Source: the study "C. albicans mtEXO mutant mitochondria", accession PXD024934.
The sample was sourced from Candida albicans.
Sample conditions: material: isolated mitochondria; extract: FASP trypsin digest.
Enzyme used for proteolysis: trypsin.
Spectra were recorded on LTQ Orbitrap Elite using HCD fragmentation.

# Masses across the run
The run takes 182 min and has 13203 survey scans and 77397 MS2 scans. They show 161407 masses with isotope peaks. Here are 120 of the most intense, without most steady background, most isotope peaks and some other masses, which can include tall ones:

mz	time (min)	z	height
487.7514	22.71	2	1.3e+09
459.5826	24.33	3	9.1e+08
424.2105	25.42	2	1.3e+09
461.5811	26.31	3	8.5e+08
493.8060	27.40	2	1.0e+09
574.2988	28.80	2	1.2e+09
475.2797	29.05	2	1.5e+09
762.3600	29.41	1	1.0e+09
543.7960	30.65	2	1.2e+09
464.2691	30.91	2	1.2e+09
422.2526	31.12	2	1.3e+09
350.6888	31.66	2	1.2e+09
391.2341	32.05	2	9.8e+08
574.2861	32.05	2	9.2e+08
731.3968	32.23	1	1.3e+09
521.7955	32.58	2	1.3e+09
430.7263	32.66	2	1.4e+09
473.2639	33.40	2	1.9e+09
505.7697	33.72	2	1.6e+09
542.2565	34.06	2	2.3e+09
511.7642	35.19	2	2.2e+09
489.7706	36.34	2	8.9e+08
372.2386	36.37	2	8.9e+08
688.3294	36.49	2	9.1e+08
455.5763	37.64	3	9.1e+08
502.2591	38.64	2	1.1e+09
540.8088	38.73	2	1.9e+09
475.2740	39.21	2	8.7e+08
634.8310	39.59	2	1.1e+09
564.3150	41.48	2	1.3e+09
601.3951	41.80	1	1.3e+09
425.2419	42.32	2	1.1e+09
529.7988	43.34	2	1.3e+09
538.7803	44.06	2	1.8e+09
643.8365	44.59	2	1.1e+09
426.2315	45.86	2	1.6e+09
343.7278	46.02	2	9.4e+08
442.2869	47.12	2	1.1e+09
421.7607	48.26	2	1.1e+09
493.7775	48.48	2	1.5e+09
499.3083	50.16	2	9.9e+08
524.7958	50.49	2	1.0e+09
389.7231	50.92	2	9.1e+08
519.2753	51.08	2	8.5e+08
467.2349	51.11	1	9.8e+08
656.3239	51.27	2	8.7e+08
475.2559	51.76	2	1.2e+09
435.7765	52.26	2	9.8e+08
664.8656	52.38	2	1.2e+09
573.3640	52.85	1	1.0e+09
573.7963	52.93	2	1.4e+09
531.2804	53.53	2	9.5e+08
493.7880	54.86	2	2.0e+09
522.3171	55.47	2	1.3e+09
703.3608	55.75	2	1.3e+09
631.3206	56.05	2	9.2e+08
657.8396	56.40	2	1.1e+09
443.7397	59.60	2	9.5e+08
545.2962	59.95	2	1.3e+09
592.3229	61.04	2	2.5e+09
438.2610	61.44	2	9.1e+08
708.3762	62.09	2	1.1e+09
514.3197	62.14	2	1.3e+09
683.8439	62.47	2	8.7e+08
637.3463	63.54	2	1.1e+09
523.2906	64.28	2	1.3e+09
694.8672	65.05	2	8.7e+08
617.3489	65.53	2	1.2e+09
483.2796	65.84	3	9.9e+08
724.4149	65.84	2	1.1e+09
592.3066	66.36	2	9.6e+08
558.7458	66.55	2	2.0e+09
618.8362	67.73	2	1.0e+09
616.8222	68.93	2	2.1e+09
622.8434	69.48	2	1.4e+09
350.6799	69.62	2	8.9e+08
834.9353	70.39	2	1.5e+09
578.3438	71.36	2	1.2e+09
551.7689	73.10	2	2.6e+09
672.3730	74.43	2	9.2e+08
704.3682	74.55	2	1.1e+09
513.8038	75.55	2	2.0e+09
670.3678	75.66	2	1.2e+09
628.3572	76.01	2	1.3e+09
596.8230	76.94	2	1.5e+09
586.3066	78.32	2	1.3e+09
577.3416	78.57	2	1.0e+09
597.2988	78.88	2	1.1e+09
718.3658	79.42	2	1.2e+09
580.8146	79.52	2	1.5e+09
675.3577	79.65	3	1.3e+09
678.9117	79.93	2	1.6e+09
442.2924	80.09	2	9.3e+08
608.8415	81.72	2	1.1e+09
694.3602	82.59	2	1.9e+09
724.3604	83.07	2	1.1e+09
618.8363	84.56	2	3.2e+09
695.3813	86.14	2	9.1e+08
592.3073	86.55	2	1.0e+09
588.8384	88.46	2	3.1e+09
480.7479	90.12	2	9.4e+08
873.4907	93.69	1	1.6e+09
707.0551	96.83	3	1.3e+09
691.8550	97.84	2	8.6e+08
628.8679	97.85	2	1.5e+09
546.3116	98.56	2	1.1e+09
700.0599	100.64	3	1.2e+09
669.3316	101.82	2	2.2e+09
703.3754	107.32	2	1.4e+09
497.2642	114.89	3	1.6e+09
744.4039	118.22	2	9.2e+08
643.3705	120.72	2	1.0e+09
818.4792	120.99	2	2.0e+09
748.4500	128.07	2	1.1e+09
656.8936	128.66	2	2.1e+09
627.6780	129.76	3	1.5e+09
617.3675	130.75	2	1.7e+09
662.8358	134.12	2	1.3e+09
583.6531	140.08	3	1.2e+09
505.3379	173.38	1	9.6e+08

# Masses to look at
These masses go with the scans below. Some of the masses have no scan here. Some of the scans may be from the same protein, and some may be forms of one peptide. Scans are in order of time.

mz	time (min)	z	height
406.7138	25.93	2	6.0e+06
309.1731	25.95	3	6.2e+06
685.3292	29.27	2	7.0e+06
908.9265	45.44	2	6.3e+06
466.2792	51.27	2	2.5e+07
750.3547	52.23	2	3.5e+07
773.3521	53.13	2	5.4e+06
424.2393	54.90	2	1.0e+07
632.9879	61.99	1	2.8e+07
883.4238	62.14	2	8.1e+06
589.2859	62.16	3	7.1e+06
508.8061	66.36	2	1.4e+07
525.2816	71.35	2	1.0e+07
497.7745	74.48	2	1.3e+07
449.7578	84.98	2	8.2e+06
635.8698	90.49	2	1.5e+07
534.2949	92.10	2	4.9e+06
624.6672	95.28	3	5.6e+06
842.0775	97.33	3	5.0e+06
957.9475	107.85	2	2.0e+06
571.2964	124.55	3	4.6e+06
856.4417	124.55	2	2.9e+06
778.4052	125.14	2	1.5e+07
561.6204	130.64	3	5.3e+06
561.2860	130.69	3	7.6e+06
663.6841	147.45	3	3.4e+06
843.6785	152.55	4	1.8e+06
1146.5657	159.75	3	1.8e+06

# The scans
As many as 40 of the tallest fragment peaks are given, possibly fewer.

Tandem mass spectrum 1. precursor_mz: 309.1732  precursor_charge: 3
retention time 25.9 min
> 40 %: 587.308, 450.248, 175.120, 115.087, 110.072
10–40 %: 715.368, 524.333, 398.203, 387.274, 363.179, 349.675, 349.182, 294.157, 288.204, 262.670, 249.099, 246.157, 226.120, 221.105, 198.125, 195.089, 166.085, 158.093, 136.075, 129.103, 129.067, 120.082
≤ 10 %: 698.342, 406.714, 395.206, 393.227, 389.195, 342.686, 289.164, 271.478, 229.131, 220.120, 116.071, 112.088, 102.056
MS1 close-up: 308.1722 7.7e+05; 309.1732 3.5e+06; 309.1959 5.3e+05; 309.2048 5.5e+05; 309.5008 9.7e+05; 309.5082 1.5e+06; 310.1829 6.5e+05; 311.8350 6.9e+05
What each peak is:
  110.072 immonium H
  112.088 immonium R-NH3
  120.082 immonium F
  158.093 y(1)-NH3+
  175.120 y(1)+
  195.089 internal HG
  198.125 internal PQ-CO
  226.120 internal PQ
  229.131 y(2)-NH3+
  246.157 y(2)+
  271.478 y(7)+++
  294.157 y(5)++
  349.675 y(6)-NH3++
  363.179 internal PQH
  393.227 y(3)+
  398.203 y(7)-NH3++
  406.714 y(7)++
  450.248 y(4)+
  587.308 y(5)+
  698.342 y(6)-NH3+
  715.368 y(6)+
Candidates:
  LPQHGFAR, 0.99

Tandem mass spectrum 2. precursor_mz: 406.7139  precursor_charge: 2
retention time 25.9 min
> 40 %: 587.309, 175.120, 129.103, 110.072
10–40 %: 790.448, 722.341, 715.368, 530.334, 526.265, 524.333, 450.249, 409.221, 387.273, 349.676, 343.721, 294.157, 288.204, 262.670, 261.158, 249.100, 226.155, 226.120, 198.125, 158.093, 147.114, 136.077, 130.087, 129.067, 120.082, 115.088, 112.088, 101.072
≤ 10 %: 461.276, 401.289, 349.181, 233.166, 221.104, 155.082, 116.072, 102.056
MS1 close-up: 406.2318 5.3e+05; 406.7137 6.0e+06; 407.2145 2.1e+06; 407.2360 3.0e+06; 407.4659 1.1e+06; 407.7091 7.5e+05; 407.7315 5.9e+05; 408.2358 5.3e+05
Against scan 1, this peptide measures about 113.08 Da lighter. The two peak together, so the shorter may have broken off the longer in the ion source. Recurring here: that scan's y(1)+, y(4)+, y(5)+, y(5)++ and y(6)+.
What each peak is:
  101.072 immonium Q
  110.072 immonium H
  112.088 immonium R-NH3
  120.082 immonium F
  158.093 y(1)-NH3+
  175.120 y(1)+
  198.125 a(2)+
  226.120 b(2)+
  294.157 y(5)++
  349.676 y(6)-NH3++
  450.249 y(4)+
  587.309 y(5)+
  715.368 y(6)+
Candidates:
  PQHGFAR, 0.95

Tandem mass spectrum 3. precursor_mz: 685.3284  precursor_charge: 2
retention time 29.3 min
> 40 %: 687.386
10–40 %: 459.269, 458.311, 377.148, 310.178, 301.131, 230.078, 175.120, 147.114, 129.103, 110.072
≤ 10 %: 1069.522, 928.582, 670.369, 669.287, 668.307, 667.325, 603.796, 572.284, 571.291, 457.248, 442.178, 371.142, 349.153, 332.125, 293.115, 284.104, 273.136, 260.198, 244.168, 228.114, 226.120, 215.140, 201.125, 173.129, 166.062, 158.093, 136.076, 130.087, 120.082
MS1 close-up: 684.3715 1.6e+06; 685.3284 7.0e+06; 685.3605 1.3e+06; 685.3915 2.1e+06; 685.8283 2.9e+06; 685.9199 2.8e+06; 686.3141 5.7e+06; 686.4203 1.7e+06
What each peak is:
  110.072 immonium H
  129.103 y(1)-H2O+
  130.087 y(1)-NH3+
  136.076 immonium Y
  147.114 y(1)+
  260.198 y(2)+
  273.136 a(2)+
  301.131 b(2)+
  603.796 y(10)++
  1069.522 y(9)+
Candidates:
  YHSTTNYNELK, 0.90

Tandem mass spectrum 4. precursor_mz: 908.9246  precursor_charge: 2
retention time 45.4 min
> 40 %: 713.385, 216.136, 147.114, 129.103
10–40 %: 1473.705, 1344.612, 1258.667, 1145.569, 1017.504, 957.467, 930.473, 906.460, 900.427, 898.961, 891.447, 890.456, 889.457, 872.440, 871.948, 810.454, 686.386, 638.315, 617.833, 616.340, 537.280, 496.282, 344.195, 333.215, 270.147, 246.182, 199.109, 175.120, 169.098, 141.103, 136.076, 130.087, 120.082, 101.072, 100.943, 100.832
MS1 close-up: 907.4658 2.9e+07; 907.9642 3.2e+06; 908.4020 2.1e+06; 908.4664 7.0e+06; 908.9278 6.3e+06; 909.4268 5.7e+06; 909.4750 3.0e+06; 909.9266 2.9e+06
What each peak is:
  101.072 immonium Q
  120.082 immonium F
  129.103 y(1)-H2O+
  130.087 y(1)-NH3+
  136.076 immonium Y
  147.114 y(1)+
  199.109 b(2)-NH3+
  216.136 b(2)+
  246.182 y(2)+
  333.215 y(3)+
  344.195 b(3)+
  496.282 y(4)+
  957.467 y(8)+
  1344.612 y(12)+
Candidates:
  SKQEGNTDAENFYSVK, 0.99

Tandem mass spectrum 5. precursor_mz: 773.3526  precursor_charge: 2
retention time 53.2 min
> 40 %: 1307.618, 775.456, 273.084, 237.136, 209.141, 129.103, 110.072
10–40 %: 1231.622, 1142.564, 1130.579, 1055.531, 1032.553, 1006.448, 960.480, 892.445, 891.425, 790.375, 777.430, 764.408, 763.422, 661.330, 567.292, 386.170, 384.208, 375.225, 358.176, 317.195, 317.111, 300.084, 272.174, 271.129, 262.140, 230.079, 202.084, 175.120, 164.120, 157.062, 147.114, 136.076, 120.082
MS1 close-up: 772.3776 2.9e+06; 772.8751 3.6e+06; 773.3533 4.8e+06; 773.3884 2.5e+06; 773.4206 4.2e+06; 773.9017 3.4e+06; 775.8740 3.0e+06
What each peak is:
  129.103 y(1)-H2O+
  136.076 immonium Y
  147.114 y(1)+
  202.084 b(2)+
  262.140 y(2)+
  300.084 b(3)-NH3+
  317.111 b(3)+
  375.225 y(3)+
  763.422 y(7)+
  1055.531 y(9)+
  1142.564 y(10)+
Candidates:
  SNDSSYETSSIIDK, 0.99

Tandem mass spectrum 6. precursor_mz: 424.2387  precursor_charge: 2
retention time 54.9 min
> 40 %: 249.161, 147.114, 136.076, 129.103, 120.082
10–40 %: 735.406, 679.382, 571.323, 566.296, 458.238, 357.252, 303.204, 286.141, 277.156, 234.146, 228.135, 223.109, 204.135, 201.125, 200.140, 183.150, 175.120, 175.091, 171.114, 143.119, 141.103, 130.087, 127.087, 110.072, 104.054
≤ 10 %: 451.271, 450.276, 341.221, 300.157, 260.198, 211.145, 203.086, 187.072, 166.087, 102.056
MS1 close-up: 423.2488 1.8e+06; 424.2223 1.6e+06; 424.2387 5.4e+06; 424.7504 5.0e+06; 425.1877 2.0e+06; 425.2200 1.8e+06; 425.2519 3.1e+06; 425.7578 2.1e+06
What each peak is:
  136.076 immonium Y
  141.103 a(2)+
  175.120 y(1)+
  451.271 y(3)+
  566.296 y(4)+
  679.382 y(5)+
Candidates:
  APIDLYR, 0.98

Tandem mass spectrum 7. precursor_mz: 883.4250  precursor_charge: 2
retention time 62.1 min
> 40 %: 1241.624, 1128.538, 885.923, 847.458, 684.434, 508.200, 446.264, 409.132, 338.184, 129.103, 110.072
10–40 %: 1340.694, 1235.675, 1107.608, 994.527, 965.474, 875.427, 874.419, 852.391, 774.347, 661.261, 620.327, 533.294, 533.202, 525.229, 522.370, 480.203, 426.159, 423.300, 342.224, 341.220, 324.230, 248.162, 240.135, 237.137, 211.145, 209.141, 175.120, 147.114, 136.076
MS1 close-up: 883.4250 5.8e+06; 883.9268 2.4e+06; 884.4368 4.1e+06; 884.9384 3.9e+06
What each peak is:
  110.072 immonium H
  136.076 immonium Y
  175.120 y(1)+
  209.141 internal HV-CO
  237.137 internal HV
  338.184 y(2)+
  409.132 b(3)-NH3+
  426.159 b(3)+
  508.200 b(4)-NH3+
  525.229 b(4)+
  852.391 y(7)+
  874.419 parent-H2O++
  965.474 y(8)+
  1128.538 y(9)+
  1241.624 y(10)+
  1340.694 y(11)+
Candidates:
  QC[Carbamidomethyl]HVIYLNSPTDYR, 0.99

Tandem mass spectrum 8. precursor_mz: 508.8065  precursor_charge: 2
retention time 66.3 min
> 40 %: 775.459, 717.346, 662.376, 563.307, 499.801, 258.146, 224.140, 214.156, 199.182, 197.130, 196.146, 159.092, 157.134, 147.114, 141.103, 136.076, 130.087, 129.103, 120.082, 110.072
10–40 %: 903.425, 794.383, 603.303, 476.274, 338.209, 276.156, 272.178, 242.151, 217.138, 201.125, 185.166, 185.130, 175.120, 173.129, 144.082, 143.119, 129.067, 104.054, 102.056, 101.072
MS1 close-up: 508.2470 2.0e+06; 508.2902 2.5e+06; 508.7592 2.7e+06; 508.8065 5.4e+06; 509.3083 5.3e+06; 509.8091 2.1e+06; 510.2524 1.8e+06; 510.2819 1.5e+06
What each peak is:
  101.072 a(1)+
  102.056 immonium E
  129.103 y(1)-H2O+
  130.087 y(1)-NH3+
  147.114 y(1)+
  173.129 internal SL-CO
  201.125 internal SL
  214.156 a(2)+
  224.140 b(2)-H2O+
  242.151 b(2)+
  258.146 y(2)-H2O+
  276.156 y(2)+
  338.209 b(3)-NH3+
  476.274 y(4)+
  499.801 parent-H2O++
  563.307 y(5)+
  662.376 y(6)+
  775.459 y(7)+
Candidates:
  QLLVSSLEK, 0.99

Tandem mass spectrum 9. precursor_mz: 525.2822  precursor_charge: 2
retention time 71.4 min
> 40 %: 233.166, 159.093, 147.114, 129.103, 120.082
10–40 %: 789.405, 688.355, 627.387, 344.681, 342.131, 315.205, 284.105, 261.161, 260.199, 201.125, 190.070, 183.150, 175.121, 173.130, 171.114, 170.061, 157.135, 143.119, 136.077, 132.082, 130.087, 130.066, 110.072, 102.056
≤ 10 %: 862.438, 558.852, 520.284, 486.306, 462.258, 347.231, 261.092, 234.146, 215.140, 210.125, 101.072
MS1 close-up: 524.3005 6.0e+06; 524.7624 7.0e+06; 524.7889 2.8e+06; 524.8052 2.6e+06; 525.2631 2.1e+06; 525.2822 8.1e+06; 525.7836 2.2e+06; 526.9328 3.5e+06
What each peak is:
  102.056 immonium E
  120.082 immonium F
  129.103 y(1)-H2O+
  130.087 y(1)-NH3+
  147.114 y(1)+
  173.130 internal LS-CO
  201.125 internal LS
  233.166 a(2)+
  234.146 y(2)+
  261.161 b(2)+
  342.131 internal PED
  344.681 y(6)++
  347.231 y(3)+
  462.258 y(4)+
  688.355 y(6)+
  789.405 y(7)+
Candidates:
  IFTPEDLSK, 0.99

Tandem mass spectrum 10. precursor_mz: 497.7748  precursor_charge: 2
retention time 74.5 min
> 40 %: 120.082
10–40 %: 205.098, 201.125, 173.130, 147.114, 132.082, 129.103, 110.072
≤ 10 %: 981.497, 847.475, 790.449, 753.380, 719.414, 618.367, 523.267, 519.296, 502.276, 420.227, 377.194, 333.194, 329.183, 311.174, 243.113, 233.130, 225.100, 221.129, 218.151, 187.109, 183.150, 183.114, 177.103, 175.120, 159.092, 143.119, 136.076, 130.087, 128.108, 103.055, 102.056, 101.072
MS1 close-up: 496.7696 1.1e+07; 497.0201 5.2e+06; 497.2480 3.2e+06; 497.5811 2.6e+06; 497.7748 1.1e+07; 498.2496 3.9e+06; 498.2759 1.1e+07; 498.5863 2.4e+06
What each peak is:
  120.082 immonium F
  129.103 y(1)-H2O+
  130.087 y(1)-NH3+
  147.114 y(1)+
  159.092 immonium W
  173.130 internal TV-CO
  177.103 a(2)+
  183.114 internal TV-H2O
  187.109 internal VS
  201.125 internal TV
  205.098 b(2)+
  329.183 internal GATV
  333.194 y(2)+
  420.227 y(3)+
  519.296 y(4)+
  618.367 y(5)+
  719.414 y(6)+
  790.449 y(7)+
  847.475 y(8)+
Candidates:
  FGATVVSWK, 0.99

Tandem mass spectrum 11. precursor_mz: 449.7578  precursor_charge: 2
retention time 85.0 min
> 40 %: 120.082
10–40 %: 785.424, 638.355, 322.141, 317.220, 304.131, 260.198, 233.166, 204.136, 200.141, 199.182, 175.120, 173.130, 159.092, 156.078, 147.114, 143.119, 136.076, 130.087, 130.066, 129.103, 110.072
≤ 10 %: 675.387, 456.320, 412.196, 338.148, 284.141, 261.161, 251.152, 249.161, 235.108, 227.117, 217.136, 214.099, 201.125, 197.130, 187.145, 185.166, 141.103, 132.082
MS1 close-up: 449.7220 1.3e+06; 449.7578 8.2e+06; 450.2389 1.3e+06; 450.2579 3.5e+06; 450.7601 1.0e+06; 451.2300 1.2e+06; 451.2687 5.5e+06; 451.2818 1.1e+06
What each peak is:
  120.082 immonium F
  129.103 y(1)-H2O+
  130.087 y(1)-NH3+
  147.114 y(1)+
  204.136 y(2)+
  233.166 a(2)+
  261.161 b(2)+
  304.131 internal FSS-H2O
  317.220 y(3)+
  322.141 internal FSS
  638.355 y(6)+
  785.424 y(7)+
Candidates:
  IFSSFLGK, 0.99

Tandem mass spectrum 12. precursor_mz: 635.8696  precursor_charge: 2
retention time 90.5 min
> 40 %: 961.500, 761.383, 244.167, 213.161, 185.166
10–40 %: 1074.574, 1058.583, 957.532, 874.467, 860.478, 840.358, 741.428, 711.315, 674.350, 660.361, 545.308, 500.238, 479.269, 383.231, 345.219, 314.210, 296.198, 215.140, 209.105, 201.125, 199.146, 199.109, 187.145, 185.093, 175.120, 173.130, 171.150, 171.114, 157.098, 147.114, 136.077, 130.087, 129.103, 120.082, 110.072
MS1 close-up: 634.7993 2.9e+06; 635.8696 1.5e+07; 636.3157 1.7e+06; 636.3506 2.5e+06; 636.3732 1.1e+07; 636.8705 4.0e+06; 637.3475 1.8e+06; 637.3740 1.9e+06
What each peak is:
  129.103 y(1)-H2O+
  130.087 y(1)-NH3+
  147.114 y(1)+
  185.166 a(2)+
  213.161 b(2)+
  244.167 y(2)+
  296.198 b(3)-H2O+
  314.210 b(3)+
  345.219 y(3)+
  479.269 y(9)++
  500.238 internal PSISD
  660.361 y(6)+
  860.478 y(8)+
  957.532 y(9)+
  1058.583 y(10)+
Candidates:
  VITPSISDLTPK, 0.99

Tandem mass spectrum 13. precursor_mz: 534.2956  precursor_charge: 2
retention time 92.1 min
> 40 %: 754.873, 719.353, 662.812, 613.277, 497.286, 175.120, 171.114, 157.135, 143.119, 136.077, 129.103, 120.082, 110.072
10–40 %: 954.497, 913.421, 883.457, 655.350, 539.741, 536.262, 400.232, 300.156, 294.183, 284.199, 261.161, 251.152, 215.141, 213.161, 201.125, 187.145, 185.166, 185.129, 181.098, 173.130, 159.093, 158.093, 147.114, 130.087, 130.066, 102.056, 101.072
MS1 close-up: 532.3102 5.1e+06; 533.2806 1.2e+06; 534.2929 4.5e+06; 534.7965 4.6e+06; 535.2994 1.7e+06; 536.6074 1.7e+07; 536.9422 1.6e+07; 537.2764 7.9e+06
What each peak is:
  120.082 immonium F
  129.103 y(1)-H2O+
  130.087 y(1)-NH3+
  136.077 immonium Y
  147.114 y(1)+
  157.135 a(2)+
  185.129 b(2)+
  294.183 y(2)+
  300.156 b(3)+
  655.350 y(5)+
  883.457 y(7)+
  954.497 y(8)+
Candidates:
  LADLPTYFK, 0.99

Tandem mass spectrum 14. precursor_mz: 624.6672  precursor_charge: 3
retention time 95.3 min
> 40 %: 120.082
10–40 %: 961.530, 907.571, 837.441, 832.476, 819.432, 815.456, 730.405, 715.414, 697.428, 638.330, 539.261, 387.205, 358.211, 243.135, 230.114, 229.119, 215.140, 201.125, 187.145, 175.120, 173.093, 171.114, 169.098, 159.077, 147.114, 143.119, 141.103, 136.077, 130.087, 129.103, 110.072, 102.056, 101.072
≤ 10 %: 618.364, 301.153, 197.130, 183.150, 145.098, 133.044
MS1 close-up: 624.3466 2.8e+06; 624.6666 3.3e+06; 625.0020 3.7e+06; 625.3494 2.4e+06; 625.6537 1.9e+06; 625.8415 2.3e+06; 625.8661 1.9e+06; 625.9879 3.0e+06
What each peak is:
  101.072 immonium Q
  110.072 immonium H
  120.082 immonium F
  175.120 y(1)+
  358.211 y(6)++
  539.261 b(5)+
  618.364 y(5)+
  638.330 b(6)+
  715.414 y(6)+
Candidates:
  TSNHVVPFAGFPTTQLR, 0.90

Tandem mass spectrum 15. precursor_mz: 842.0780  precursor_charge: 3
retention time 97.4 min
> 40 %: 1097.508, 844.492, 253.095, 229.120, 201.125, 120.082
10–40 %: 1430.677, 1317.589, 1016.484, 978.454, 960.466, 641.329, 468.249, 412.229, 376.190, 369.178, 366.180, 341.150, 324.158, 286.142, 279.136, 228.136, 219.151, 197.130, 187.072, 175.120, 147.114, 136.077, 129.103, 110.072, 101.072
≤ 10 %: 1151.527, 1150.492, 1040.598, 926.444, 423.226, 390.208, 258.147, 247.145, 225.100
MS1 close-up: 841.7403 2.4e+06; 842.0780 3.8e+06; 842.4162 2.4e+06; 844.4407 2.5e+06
What each peak is:
  101.072 immonium Q
  110.072 immonium H
  120.082 immonium F
  129.103 y(1)-H2O+
  136.077 immonium Y
  147.114 y(1)+
  201.125 a(2)+
  229.120 b(2)+
  258.147 y(2)-NH3+
  341.150 internal PEN
  376.190 b(3)+
  412.229 y(3)+
  960.466 y(15)++
Candidates:
  DLFVEPENIEKDNYYELHQK selected as M+1, 0.90

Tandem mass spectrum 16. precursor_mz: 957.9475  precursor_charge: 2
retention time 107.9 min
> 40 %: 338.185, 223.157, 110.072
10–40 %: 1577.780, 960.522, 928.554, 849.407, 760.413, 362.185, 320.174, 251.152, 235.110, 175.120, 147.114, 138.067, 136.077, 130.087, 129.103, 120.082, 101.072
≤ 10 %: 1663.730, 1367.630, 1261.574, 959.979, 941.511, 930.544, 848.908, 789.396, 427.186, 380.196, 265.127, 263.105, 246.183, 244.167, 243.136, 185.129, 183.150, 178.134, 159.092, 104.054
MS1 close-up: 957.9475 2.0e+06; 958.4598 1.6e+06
What each peak is:
  110.072 immonium H
  120.082 immonium F
  129.103 y(1)-H2O+
  130.087 y(1)-NH3+
  136.077 immonium Y
  147.114 y(1)+
  159.092 immonium W
  223.157 a(2)+
  243.136 internal IE
  246.183 y(2)+
  251.152 b(2)+
  362.185 b(3)-H2O+
  380.196 b(3)+
  789.396 y(7)-NH3+
  1261.574 y(10)+
  1663.730 y(13)+
Candidates:
  HIESWYEYFNANNVK selected as M+1, 0.80

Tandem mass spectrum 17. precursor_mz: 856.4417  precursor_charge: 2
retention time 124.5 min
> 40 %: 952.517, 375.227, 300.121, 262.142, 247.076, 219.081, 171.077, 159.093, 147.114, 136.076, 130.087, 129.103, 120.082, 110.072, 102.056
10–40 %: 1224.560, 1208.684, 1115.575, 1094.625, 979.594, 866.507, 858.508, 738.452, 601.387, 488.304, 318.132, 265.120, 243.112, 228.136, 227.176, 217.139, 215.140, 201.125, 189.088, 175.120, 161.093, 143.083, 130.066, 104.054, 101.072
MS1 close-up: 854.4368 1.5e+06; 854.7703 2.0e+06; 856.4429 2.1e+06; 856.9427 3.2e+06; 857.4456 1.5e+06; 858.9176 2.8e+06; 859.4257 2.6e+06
What each peak is:
  101.072 immonium Q
  102.056 immonium E
  110.072 immonium H
  129.103 y(1)-H2O+
  130.087 y(1)-NH3+
  147.114 y(1)+
  159.093 immonium W
  161.093 a(2)+
  171.077 b(2)-H2O+
  189.088 b(2)+
  227.176 internal LI
  262.142 y(2)+
  300.121 b(3)-H2O+
  318.132 b(3)+
  375.227 y(3)+
  488.304 y(4)+
  601.387 y(5)+
  738.452 y(6)+
  866.507 y(7)+
  979.594 y(8)+
  1094.625 y(9)+
  1208.684 y(10)+
  1224.560 b(10)+
Candidates:
  STEWNDIQHLILDK, 0.99

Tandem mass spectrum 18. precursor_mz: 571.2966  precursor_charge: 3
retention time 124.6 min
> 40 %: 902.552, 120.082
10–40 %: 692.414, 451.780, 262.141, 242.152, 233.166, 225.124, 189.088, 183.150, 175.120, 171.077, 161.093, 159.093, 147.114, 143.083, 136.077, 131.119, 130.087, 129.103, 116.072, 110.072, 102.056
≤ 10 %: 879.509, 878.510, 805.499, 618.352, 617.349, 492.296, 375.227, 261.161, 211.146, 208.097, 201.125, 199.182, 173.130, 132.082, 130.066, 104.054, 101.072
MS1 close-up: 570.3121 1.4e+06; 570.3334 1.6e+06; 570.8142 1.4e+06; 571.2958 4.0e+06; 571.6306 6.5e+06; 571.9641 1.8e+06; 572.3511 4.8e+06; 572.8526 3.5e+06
Same neutral mass as scan 17, in a different charge state and at about the same time. The peaks in common include scan 17's b(2)+, y(1)+, y(2)+ and y(3)+.
What each peak is:
  101.072 immonium Q
  102.056 immonium E
  110.072 immonium H
  129.103 y(1)-H2O+
  130.087 y(1)-NH3+
  147.114 y(1)+
  159.093 immonium W
  161.093 a(2)+
  171.077 b(2)-H2O+
  189.088 b(2)+
  262.141 y(2)+
  375.227 y(3)+
  492.296 internal IQHL
Candidates:
  STEWNDIQHLILDK, 0.90

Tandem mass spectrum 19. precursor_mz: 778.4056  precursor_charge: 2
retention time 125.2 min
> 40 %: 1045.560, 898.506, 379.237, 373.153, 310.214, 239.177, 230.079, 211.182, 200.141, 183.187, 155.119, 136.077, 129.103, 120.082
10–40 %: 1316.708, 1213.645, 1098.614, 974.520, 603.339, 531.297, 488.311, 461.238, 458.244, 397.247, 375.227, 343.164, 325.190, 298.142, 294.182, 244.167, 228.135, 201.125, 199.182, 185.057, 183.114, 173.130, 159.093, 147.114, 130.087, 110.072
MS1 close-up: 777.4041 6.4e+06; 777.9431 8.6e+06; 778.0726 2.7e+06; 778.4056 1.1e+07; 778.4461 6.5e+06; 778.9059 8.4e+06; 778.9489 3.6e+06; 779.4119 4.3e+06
What each peak is:
  129.103 y(1)-H2O+
  130.087 y(1)-NH3+
  147.114 y(1)+
  159.093 immonium W
  200.141 a(2)+
  228.135 b(2)+
  325.190 b(3)+
  531.297 y(4)+
Candidates:
  NLPDSVVWNPWTK, 0.90

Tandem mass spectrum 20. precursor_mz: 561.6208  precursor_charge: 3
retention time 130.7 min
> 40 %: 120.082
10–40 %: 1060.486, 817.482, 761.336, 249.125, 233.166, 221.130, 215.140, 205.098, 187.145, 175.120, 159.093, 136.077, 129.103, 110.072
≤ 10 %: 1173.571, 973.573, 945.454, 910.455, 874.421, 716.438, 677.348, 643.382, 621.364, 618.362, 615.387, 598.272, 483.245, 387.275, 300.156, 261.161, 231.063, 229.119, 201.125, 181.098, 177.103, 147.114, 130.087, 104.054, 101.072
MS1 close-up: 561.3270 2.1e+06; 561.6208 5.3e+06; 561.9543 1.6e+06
What each peak is:
  110.072 immonium H
  120.082 immonium F
  136.077 immonium Y
  175.120 y(1)+
  187.145 internal IT-CO
  201.125 internal LD-CO
  215.140 internal IT
  221.130 internal TF-CO
  229.119 internal LD
  233.166 a(2)+
  249.125 internal TF
  261.161 b(2)+
  300.156 internal LDA
  483.245 y(4)+
  598.272 y(5)+
  761.336 y(6)+
  874.421 y(7)+
  945.454 y(8)+
  1060.486 y(9)+
  1173.571 y(10)+
Candidates:
  FITFLDAIYDNHGR selected as M+1, 0.99

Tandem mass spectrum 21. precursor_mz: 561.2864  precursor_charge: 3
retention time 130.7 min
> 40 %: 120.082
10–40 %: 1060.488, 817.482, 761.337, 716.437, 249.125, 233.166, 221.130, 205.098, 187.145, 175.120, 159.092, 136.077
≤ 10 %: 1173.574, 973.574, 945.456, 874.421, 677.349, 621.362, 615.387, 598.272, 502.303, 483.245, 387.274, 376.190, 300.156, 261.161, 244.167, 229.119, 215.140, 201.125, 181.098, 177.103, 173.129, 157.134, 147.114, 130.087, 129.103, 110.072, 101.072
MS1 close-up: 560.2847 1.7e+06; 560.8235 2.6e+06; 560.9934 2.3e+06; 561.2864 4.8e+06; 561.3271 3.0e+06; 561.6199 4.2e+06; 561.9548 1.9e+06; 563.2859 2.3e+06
What each peak is:
  110.072 immonium H
  120.082 immonium F
  136.077 immonium Y
  175.120 y(1)+
  187.145 internal IT-CO
  201.125 internal LD-CO
  215.140 internal IT
  221.130 internal TF-CO
  229.119 internal LD
  233.166 a(2)+
  249.125 internal TF
  261.161 b(2)+
  300.156 internal LDA
  376.190 internal FLD
  483.245 y(4)+
  598.272 y(5)+
  761.337 y(6)+
  874.421 y(7)+
  945.456 y(8)+
  1060.488 y(9)+
  1173.574 y(10)+
Candidates:
  FITFLDAIYDNHGR, 0.99

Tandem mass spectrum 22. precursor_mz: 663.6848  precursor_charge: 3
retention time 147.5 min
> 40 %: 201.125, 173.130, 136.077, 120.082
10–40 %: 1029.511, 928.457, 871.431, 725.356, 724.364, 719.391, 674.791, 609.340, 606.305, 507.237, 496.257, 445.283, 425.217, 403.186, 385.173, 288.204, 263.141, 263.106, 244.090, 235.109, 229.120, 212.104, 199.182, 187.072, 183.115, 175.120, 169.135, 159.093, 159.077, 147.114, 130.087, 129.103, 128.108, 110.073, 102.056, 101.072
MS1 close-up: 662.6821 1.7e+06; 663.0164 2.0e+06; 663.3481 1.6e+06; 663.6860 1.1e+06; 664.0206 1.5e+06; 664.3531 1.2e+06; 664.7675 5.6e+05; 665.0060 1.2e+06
What each peak is:
  101.072 immonium Q
  129.103 y(1)-H2O+
  130.087 y(1)-NH3+
  136.077 immonium Y
  147.114 y(1)+
  445.283 y(4)+
  724.364 b(7)+
Candidates:
  GDPVNQLVYAASTLDGLQK, 0.60

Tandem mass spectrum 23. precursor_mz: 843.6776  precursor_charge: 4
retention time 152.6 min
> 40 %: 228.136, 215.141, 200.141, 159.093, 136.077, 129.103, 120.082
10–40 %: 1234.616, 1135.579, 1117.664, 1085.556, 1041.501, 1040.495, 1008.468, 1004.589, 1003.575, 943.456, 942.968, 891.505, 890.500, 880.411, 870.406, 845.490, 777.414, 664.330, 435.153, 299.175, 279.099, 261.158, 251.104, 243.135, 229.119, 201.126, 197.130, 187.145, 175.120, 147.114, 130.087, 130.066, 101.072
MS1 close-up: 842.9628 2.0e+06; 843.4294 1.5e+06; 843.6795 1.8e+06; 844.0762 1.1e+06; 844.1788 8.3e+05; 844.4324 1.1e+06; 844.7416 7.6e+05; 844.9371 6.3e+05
What each peak is: none made
Candidates: unknown

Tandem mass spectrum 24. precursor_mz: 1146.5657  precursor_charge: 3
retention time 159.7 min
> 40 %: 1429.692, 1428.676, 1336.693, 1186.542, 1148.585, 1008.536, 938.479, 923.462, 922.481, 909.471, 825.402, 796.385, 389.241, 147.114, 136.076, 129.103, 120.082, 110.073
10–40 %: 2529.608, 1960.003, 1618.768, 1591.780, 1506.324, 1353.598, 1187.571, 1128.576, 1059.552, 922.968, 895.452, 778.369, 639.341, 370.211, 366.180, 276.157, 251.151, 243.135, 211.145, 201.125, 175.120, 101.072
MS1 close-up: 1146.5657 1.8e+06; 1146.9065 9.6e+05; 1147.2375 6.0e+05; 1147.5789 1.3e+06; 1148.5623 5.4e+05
What each peak is:
  101.072 immonium Q
  110.073 immonium H
  129.103 y(1)-H2O+
  136.076 immonium Y
  147.114 y(1)+
  201.125 internal VT
  243.135 internal IE
  251.151 b(2)+
  276.157 y(2)+
  366.180 b(3)+
  389.241 y(3)+
  639.341 y(5)+
  778.369 b(7)-H2O+
  796.385 b(7)+
  825.402 y(7)+
  909.471 b(8)+
  938.479 y(8)+
  1008.536 b(9)+
  1336.693 b(12)+
  1429.692 y(24)++
Candidates:
  IHDITDTLVTNLIDQQC[Carbamidomethyl]YDQLIGESYIEK, 0.90

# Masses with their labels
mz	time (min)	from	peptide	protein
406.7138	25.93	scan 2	PQHGFAR	Glucose-6-phosphate 1-epimerase (Q5A1Q0)
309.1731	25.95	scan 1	LPQHGFAR	Glucose-6-phosphate 1-epimerase (Q5A1Q0)
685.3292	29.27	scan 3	YHSTTNYNELK	Mismatch repair ATPase (A0A1D8PSP4)
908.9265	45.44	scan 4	SKQEGNTDAENFYSVK	Mismatch repair ATPase (A0A1D8PSP4)
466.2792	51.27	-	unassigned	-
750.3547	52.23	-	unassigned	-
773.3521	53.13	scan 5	SNDSSYETSSIIDK	RRD2
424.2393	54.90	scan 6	APIDLYR	Uncharacterized protein (Q5A3M4)
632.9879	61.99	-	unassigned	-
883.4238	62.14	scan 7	QC[Carbamidomethyl]HVIYLNSPTDYR	Protein AFG1 (A0A1D8PML6)
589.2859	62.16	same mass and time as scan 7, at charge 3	QC[Carbamidomethyl]HVIYLNSPTDYR	Protein AFG1 (A0A1D8PML6)
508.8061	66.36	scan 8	QLLVSSLEK	Uncharacterized protein (Q5A3M4)
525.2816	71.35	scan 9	IFTPEDLSK	RRD2
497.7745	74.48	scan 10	FGATVVSWK	Glucose-6-phosphate 1-epimerase (Q5A1Q0)
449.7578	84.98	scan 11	IFSSFLGK	Protein AFG1 (A0A1D8PML6)
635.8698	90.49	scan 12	VITPSISDLTPK	Protein AFG1 (A0A1D8PML6)
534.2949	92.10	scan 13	LADLPTYFK	Uncharacterized protein (Q5A3M4)
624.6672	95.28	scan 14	TSNHVVPFAGFPTTQLR	Mismatch repair ATPase (A0A1D8PSP4)
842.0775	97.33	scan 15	DLFVEPENIEKDNYYELHQK selected as M+1	Protein AFG1 (A0A1D8PML6)
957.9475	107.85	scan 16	HIESWYEYFNANNVK selected as M+1 (uncertain)	Protein AFG1 (A0A1D8PML6), if the peptide is right
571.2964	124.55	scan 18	STEWNDIQHLILDK	Mismatch repair ATPase (A0A1D8PSP4)
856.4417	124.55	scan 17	STEWNDIQHLILDK	Mismatch repair ATPase (A0A1D8PSP4)
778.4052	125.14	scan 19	NLPDSVVWNPWTK	Glucose-6-phosphate 1-epimerase (Q5A1Q0)
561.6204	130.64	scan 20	FITFLDAIYDNHGR selected as M+1	Protein AFG1 (A0A1D8PML6)
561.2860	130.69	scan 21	FITFLDAIYDNHGR	Protein AFG1 (A0A1D8PML6)
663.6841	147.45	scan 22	GDPVNQLVYAASTLDGLQK (uncertain)	Mismatch repair ATPase (A0A1D8PSP4), if the peptide is right
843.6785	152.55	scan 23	unassigned	-
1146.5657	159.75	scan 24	IHDITDTLVTNLIDQQC[Carbamidomethyl]YDQLIGESYIEK	Glucose-6-phosphate 1-epimerase (Q5A1Q0)

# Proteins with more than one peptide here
- Scans 1, 2, 10, 19 and 24: 5 peptides of Glucose-6-phosphate 1-epimerase (CAALFM_C501230CA, Q5A1Q0). These scans cover residues 27-35, 80-87, 164-192 and 231-243 of its 299 residues.
- Scans 3, 4, 14, 17 and 18: 4 peptides of Mismatch repair ATPase (CAALFM_CR04120CA, A0A1D8PSP4). These scans cover residues 99-115, 257-267, 518-533 and 619-632 of its 923 residues. Scan 22 may belong here too.
- Scans 5 and 9: 2 peptides of Serine/threonine-protein phosphatase 2A activator 2 (RRD2, Q59ST6). These scans cover residues 10-18 and 43-56 of its 358 residues.
- Scans 6, 8 and 13: 3 peptides of Uncharacterized protein (CAALFM_C112180CA, Q5A3M4). These scans cover residues 137-143, 193-201 and 276-284 of its 388 residues.
- Scans 7, 11, 12, 15, 20 and 21: 5 peptides of Protein AFG1 (CAALFM_C406430CA, A0A1D8PML6). These scans cover residues 85-96, 102-109, 294-307, 426-439 and 450-469 of its 543 residues. Scan 16 may belong here too.